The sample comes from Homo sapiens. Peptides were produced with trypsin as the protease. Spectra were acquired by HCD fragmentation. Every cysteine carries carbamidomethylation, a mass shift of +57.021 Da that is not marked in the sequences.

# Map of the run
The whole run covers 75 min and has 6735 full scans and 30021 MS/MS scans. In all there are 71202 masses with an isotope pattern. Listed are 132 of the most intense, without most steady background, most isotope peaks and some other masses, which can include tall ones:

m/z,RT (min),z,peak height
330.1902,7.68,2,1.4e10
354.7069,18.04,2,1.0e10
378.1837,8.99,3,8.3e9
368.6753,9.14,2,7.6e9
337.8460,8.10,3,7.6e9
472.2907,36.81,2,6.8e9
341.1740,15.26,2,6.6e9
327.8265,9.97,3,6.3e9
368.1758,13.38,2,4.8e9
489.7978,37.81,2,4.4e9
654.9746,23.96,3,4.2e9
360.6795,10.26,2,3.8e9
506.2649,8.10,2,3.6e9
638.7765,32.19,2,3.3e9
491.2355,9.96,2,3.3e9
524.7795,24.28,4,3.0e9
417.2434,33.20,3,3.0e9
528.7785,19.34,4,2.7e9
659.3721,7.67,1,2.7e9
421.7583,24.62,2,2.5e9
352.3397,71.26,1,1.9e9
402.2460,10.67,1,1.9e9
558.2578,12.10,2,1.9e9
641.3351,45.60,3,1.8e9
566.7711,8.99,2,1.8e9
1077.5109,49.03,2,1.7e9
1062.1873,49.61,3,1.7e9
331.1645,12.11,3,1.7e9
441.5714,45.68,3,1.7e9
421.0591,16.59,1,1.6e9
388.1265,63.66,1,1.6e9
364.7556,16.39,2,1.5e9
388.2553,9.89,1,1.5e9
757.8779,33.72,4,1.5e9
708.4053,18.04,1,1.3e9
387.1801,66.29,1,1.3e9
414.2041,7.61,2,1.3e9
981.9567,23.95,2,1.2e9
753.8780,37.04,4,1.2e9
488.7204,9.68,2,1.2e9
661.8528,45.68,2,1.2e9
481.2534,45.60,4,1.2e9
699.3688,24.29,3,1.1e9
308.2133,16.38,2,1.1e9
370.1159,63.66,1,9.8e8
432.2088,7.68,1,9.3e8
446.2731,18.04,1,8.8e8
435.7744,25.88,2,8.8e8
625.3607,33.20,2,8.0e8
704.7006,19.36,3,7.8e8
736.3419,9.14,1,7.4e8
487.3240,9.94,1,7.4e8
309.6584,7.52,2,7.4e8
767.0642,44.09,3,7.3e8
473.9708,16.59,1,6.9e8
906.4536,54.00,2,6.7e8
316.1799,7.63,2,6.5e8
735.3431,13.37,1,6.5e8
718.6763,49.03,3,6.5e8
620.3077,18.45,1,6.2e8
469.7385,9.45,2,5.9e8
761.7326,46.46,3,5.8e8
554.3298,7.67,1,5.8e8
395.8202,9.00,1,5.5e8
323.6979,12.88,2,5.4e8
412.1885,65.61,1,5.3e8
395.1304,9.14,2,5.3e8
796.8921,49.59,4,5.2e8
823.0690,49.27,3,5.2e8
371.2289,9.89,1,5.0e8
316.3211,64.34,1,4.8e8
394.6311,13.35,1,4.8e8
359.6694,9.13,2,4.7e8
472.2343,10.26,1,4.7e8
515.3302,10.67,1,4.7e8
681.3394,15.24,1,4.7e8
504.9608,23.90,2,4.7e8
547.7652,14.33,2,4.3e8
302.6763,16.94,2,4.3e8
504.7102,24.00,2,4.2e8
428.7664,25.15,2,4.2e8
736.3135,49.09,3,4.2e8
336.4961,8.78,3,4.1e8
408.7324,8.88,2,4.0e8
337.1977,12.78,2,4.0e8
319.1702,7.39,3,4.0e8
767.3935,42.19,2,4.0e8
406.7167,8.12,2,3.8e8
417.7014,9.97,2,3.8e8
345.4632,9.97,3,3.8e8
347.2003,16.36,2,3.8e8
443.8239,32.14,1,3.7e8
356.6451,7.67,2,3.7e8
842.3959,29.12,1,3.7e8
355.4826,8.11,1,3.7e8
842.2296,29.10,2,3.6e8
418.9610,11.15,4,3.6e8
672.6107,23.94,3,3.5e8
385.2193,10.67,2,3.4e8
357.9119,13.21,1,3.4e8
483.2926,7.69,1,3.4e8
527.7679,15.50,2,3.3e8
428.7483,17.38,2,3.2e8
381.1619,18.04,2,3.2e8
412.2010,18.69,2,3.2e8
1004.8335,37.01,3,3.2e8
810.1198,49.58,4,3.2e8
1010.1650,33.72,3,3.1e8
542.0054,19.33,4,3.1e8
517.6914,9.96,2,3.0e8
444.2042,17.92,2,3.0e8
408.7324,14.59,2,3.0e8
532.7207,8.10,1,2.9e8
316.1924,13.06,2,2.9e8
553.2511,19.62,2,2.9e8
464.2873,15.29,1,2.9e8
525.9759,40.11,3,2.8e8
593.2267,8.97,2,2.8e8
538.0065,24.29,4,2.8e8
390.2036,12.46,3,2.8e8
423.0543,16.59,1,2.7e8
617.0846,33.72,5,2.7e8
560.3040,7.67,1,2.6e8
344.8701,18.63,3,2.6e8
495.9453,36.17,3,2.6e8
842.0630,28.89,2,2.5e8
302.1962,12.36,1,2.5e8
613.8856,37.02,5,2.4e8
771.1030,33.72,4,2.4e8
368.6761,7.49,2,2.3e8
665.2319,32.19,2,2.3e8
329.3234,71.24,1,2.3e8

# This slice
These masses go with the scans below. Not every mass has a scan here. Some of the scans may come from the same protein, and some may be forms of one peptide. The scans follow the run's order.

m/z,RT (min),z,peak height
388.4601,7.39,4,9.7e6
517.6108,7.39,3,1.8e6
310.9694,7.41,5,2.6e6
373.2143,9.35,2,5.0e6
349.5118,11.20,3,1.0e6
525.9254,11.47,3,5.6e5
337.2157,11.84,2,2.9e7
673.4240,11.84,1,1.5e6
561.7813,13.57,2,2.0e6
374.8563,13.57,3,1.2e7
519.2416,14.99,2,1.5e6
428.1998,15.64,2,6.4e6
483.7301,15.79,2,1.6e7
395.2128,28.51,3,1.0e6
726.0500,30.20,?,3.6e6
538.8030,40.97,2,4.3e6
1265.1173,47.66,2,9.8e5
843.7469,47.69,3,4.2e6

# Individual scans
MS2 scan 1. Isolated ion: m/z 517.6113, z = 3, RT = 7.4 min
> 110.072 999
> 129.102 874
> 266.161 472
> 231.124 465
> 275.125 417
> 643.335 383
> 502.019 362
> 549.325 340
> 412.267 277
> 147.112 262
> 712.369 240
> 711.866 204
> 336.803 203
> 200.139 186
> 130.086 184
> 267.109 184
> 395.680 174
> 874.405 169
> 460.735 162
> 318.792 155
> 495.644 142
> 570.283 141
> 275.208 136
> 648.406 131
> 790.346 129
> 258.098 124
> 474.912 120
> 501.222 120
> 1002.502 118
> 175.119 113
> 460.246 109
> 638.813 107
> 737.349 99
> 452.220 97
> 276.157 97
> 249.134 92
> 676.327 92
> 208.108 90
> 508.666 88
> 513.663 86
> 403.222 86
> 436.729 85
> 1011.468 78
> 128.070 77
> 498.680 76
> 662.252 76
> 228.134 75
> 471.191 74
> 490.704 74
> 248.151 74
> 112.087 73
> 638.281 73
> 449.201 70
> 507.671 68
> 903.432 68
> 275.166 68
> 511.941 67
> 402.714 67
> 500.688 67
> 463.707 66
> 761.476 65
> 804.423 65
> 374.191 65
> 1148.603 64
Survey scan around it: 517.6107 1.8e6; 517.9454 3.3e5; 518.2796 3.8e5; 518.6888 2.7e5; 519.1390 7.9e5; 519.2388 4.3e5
Peptide: KHHEEEIVHHKK [0.99]
Peak annotations:
mz,ion
110.07,H immonium
129.10,y1-H2O
130.09,y1-NH3
147.11,y1
248.15,b2-H2O
249.13,b2-NH3
266.16,b2
267.11,int(HE)
275.13,int(HH)
275.17,y4++
275.21,y2
374.19,int(VHH)
395.68,b6++
403.22,b3
412.27,y3
452.22,b7++
474.91,y11+++
501.22,int(EEEI)
549.33,y4
570.28,b9++
638.81,b10++
643.34,y10++
711.87,y11++
712.37,y11++ 13C
761.48,y6
790.35,b6
903.43,b7
1002.50,b8
1148.60,y9

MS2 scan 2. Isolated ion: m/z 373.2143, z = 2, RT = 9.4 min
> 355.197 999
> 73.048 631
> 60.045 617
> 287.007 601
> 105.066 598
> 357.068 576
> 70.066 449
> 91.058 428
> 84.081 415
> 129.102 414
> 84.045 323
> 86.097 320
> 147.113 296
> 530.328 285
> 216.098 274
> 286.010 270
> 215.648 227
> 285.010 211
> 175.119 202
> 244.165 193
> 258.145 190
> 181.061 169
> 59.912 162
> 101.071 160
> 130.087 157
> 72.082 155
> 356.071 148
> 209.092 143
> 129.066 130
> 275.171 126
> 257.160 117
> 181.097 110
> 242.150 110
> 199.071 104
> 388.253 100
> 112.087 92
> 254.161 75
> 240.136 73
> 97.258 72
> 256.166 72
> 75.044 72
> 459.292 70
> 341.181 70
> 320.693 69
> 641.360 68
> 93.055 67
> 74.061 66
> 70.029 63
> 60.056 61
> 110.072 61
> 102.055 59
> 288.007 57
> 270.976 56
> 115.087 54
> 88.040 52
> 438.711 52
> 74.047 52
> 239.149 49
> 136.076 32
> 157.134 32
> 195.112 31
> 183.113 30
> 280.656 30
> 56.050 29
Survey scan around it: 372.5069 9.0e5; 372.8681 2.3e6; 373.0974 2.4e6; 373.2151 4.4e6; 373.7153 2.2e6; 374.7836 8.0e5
Peptide: SQAALQK [0.99]
Peak annotations:
mz,ion
60.05,a1
84.05,Q-NH3 immonium
84.08,K-NH3 immonium
86.10,L/I immonium
101.07,Q immonium
129.10,y1-H2O
130.09,y1-NH3
147.11,y1
199.07,b2-NH3
216.10,b2
256.17,int(AAL)
257.16,y2-H2O
258.15,y2-NH3
275.17,y2
388.25,y3
459.29,y4
530.33,y5
641.36,y6-NH3

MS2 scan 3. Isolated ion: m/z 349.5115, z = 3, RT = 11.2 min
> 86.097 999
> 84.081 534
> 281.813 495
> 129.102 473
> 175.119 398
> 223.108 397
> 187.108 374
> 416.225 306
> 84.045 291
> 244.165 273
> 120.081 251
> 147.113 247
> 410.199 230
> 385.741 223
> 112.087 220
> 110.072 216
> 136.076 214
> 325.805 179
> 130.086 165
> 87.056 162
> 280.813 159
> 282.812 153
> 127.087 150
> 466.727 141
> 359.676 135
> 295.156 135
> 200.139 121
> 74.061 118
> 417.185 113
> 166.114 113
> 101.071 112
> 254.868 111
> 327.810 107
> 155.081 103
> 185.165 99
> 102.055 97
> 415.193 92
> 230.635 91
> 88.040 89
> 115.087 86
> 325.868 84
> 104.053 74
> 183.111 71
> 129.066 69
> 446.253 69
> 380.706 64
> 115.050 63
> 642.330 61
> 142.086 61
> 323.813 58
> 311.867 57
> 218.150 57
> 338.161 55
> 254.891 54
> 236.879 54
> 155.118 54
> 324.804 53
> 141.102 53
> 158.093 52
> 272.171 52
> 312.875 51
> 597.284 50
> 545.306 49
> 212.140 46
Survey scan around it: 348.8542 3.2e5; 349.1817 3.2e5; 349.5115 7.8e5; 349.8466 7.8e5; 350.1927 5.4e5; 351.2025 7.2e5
Peptide: NLTEEERR [0.99]
Peak annotations:
mz,ion
74.06,T immonium
84.05,E-H2O immonium
86.10,L/I immonium
87.06,a1
102.06,E immonium
112.09,R-NH3 immonium
158.09,y1-NH3
166.11,y2++
175.12,y1
200.14,a2
230.64,y3++
295.16,y4++
359.68,y5++
410.20,y6++
415.19,int(EER)

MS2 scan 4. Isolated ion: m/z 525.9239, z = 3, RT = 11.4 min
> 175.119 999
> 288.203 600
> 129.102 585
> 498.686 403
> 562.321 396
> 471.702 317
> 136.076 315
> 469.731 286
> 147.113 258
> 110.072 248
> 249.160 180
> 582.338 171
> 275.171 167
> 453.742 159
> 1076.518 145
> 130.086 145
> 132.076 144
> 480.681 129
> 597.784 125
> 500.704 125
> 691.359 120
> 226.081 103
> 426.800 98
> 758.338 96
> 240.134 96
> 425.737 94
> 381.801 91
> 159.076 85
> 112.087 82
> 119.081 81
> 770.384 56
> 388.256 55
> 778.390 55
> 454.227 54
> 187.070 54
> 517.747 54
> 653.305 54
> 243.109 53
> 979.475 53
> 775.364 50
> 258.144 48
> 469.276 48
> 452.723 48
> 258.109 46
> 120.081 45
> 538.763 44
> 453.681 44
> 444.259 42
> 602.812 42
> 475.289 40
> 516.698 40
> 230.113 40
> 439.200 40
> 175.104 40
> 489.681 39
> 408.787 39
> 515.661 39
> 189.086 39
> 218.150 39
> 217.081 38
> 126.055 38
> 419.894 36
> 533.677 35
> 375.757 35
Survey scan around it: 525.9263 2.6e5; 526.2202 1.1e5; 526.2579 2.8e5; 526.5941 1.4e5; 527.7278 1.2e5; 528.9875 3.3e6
Peptide: NQEKPSNSESSLGAK [0.99]
Peak annotations:
mz,ion
129.10,y1-H2O
130.09,y1-NH3
147.11,y1
218.15,y2
226.08,b2-NH3
243.11,b2
258.14,y3-NH3
275.17,y3
388.26,y4
475.29,y5
538.76,y11++
562.32,y6
602.81,y12++
691.36,y7
778.39,y8
979.48,y10
1076.52,y11

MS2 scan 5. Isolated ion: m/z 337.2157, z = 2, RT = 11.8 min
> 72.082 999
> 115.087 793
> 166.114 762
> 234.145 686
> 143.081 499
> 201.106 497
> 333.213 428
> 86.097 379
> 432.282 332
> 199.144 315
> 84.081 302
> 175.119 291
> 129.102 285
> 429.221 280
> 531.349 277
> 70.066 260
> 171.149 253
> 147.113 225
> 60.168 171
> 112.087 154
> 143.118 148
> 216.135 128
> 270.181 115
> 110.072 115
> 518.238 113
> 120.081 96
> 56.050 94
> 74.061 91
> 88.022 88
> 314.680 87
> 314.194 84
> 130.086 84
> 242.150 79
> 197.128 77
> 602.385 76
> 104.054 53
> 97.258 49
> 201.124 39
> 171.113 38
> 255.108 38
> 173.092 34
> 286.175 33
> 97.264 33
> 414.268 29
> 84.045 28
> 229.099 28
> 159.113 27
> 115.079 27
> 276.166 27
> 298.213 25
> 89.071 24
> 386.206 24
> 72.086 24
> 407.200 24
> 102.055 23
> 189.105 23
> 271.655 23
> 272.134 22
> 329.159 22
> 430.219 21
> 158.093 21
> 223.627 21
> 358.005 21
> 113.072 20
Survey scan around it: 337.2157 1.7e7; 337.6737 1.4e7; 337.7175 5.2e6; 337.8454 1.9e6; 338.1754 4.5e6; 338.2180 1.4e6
Peptide: AAVVVSK [0.99]
Peak annotations:
mz,ion
72.08,V immonium
84.08,K-NH3 immonium
115.09,a2
129.10,y1-H2O
130.09,y1-NH3
143.08,b2
143.12,int(AV-CO)
147.11,y1
171.11,int(AV)
171.15,int(VV-CO)
199.14,int(VV)
216.14,y2-H2O
234.15,y2
242.15,b3
270.18,int(AVV)
286.18,int(VVS)
298.21,int(VVV)
333.21,y3
414.27,y4-H2O
432.28,y4
531.35,y5
602.39,y6

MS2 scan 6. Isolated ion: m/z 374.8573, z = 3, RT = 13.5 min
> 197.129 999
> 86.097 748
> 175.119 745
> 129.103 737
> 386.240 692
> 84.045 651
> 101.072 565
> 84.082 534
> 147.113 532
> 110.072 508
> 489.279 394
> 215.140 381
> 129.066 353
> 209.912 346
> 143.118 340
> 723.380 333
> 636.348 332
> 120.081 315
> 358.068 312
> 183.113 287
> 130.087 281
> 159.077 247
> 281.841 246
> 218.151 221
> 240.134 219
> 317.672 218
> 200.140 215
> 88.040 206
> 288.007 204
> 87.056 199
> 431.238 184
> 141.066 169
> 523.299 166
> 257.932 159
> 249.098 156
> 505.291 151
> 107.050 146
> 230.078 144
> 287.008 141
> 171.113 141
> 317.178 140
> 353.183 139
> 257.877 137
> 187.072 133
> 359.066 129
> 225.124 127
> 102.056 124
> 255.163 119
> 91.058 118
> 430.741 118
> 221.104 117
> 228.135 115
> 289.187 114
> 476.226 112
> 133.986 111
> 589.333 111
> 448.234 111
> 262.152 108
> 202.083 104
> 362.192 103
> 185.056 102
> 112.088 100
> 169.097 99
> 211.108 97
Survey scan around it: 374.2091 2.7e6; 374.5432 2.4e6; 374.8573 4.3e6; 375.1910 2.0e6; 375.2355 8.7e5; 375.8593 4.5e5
Peptide: VADNSFDAKR [0.99]
Peak annotations:
mz,ion
84.08,K-NH3 immonium
87.06,N immonium
88.04,D immonium
112.09,R-NH3 immonium
120.08,F immonium
143.12,a2
171.11,b2
175.12,y1
362.19,y6++
489.28,y4
636.35,y5
723.38,y6

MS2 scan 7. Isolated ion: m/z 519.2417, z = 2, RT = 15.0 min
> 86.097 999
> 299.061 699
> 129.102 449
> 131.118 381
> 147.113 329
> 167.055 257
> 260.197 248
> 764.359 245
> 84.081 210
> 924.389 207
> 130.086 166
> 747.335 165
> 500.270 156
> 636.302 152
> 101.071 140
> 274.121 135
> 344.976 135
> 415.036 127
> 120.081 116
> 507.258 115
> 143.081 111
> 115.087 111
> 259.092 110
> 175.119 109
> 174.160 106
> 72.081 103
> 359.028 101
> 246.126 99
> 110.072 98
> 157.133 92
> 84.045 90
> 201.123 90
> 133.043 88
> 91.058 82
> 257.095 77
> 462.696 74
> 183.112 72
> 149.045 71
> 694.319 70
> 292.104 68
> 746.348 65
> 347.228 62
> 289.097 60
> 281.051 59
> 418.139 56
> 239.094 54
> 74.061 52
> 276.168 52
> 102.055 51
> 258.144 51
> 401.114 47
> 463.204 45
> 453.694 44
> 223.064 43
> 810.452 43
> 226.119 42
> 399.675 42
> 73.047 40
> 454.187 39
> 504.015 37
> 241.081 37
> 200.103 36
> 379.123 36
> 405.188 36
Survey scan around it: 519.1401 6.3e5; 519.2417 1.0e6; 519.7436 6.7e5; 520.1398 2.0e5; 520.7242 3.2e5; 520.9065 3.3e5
Peptide: LCQECSIK [0.99]
Peak annotations:
mz,ion
84.05,E-H2O immonium
84.08,K-NH3 immonium
86.10,L/I immonium
101.07,Q immonium
102.06,E immonium
129.10,y1-H2O
130.09,y1-NH3
133.04,C(cam) immonium
147.11,y1
246.13,a2
260.20,y2
274.12,b2
347.23,y3
418.14,int(CQE)
453.69,y7-H2O++
454.19,y7-NH3++
462.70,y7++
507.26,y4
636.30,y5
746.35,y6-H2O
747.34,y6-NH3
764.36,y6
924.39,y7

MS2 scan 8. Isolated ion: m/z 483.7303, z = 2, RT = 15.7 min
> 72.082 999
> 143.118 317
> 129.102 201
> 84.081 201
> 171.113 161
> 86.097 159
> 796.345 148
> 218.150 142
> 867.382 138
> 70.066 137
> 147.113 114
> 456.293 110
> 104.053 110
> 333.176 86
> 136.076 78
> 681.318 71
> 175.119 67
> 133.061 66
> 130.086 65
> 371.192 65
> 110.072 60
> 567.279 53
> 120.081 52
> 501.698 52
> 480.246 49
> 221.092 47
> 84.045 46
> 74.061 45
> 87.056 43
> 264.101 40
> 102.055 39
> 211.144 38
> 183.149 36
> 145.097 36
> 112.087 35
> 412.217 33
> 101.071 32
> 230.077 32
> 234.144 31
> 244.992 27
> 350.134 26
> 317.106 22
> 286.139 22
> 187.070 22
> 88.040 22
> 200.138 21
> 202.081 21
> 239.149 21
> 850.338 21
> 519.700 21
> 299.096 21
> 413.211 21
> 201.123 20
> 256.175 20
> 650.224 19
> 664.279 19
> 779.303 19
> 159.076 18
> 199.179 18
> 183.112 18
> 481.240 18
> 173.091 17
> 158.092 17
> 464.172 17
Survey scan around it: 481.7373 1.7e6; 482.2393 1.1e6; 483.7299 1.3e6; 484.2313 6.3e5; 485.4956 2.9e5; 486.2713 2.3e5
Against scan 6, this peptide measures about 156.10 Da lighter. Recurring here: that scan's b2. Moved by the same mass: scan 6's y4 to 333.18 (y3 here), y5 to 480.25 (y4 here), y6 to 567.28 (y5 here).
Peptide: VADNSFDAK [0.99]
Peak annotations:
mz,ion
72.08,V immonium
84.08,K-NH3 immonium
87.06,N immonium
88.04,D immonium
120.08,F immonium
129.10,y1-H2O
130.09,y1-NH3
143.12,a2
147.11,y1
159.08,int(AD-CO)
171.11,b2
187.07,int(AD)
200.14,y2-H2O
201.12,y2-NH3
202.08,int(NS)
218.15,y2
230.08,int(DN)
286.14,b3
333.18,y3
350.13,int(SFD)
480.25,y4
567.28,y5
681.32,y6
796.35,y7
867.38,y8

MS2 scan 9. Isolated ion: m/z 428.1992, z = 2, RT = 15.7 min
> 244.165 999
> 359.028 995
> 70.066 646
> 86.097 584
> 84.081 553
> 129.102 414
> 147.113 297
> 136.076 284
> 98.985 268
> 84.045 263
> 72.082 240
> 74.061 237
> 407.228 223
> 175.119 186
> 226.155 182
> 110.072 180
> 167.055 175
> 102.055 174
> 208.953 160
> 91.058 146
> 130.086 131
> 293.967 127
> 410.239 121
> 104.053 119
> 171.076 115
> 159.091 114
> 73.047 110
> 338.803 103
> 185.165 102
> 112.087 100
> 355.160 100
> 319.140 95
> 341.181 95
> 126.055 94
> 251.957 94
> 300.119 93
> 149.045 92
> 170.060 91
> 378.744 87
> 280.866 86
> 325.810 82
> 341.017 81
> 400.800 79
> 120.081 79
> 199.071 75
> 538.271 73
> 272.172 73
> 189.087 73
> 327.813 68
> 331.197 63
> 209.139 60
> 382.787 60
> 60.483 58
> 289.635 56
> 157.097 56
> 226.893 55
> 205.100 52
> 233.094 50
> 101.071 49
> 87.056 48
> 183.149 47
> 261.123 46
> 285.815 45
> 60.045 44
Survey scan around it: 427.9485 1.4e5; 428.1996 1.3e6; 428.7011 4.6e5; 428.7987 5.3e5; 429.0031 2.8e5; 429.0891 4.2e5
Peptide: ESTMYPK [0.98]
Peak annotations:
mz,ion
60.05,S immonium
70.07,P immonium
74.06,T immonium
84.05,E-H2O immonium
84.08,K-NH3 immonium
102.06,a1
104.05,M immonium
129.10,y1-H2O
130.09,y1-NH3
136.08,Y immonium
147.11,y1
189.09,a2
199.07,b2-H2O
226.16,y2-H2O
244.17,y2
261.12,y4-NH3++
300.12,b3-H2O
355.16,y6-NH3++
407.23,y3
538.27,y4

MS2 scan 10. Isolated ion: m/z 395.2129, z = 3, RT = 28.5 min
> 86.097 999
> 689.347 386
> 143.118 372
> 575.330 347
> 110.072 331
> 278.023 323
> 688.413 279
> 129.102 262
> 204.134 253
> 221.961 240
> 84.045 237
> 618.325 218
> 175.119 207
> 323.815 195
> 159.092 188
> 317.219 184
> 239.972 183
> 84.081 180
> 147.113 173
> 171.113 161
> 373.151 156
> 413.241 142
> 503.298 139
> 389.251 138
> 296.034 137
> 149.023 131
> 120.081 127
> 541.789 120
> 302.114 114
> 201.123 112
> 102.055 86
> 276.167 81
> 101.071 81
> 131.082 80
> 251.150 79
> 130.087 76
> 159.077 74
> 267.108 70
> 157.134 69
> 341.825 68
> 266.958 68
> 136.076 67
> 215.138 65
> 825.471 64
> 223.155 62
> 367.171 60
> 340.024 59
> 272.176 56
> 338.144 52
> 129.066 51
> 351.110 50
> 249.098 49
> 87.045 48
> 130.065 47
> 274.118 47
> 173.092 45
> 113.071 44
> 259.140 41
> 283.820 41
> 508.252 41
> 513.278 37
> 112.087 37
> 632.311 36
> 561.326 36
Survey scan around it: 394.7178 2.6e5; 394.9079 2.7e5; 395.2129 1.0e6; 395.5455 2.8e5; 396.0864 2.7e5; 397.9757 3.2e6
Peptide: TGAEHLWLTR [0.99]
Peak annotations:
mz,ion
84.05,E-H2O immonium
86.10,L/I immonium
102.06,E immonium
110.07,H immonium
112.09,R-NH3 immonium
131.08,a2
159.08,b2
159.09,W immonium
175.12,y1
259.14,y2-NH3
276.17,y2
338.14,int(AEH)
389.25,y3
413.24,y6++
513.28,y8++
541.79,y9++
575.33,y4
688.41,y5
825.47,y6

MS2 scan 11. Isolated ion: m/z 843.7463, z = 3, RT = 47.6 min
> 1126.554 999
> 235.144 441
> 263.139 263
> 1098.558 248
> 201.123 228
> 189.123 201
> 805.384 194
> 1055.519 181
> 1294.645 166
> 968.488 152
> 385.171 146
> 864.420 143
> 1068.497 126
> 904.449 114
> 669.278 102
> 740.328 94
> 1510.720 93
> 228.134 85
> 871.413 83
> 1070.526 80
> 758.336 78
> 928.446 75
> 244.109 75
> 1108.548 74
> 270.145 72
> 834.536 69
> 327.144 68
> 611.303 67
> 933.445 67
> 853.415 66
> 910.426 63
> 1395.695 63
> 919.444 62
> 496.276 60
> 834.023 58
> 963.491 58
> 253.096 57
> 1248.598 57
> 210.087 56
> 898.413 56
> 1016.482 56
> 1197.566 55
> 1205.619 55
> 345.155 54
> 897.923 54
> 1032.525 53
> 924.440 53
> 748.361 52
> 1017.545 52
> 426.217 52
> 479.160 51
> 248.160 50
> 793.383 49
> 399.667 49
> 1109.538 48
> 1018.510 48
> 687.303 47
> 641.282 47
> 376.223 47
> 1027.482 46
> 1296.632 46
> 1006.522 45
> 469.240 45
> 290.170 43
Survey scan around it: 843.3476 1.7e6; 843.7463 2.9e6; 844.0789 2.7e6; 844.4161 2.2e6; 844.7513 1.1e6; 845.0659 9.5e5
Peptide: YVLTGRYDSAPATDGSGTALGWTVA [0.90]
Peak annotations:
mz,ion
189.12,y2
201.12,int(TV)
235.14,a2
244.11,int(GW)
263.14,b2
270.15,int(PAT)
290.17,y3
327.14,int(GWT-H2O)
345.16,int(GWT)
376.22,b3
385.17,int(PATD)
897.92,b18-H2O++
898.41,b18-NH3++
933.45,b19-H2O++
968.49,b8
1055.52,b9
1068.50,y22-H2O++
1098.56,a10
1108.55,b10-H2O
1126.55,b10
1294.65,b12
1395.70,b13
1510.72,b14

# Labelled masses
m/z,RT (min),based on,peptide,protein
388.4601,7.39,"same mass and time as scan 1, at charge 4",KHHEEEIVHHKK,ATP5IF1
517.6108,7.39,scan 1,KHHEEEIVHHKK,ATP5IF1
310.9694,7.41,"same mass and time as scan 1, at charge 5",KHHEEEIVHHKK,ATP5IF1
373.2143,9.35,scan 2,SQAALQK,MICOS13 (or a close relative)
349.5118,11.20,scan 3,NLTEEERR,MFAP1
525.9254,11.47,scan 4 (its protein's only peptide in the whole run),NQEKPSNSESSLGAK,NSRP1 (rests on one peptide)
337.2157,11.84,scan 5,AAVVVSK,NOLC1
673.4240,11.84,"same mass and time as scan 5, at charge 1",AAVVVSK,NOLC1
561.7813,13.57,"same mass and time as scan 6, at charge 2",VADNSFDAKR,NOLC1
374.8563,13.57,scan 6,VADNSFDAKR,NOLC1
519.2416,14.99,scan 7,LCQECSIK,FRA10AC1
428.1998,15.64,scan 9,ESTMYPK,RCC2
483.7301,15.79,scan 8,VADNSFDAK,NOLC1
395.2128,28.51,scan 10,TGAEHLWLTR,MRM2
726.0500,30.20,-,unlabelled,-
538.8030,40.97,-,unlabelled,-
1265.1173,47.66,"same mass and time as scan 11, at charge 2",YVLTGRYDSAPATDGSGTALGWTVA,"Streptavidin (P22629) of Streptomyces avidinii, a contaminant"
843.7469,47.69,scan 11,YVLTGRYDSAPATDGSGTALGWTVA,"Streptavidin (P22629) of Streptomyces avidinii, a contaminant"

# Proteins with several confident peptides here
- Scans 5, 6 and 8: 3 peptides of Nucleolar and coiled-body phosphoprotein 1 (NOLC1, Q14978). These scans cover residues 573-579 and 639-648 of its 699 residues.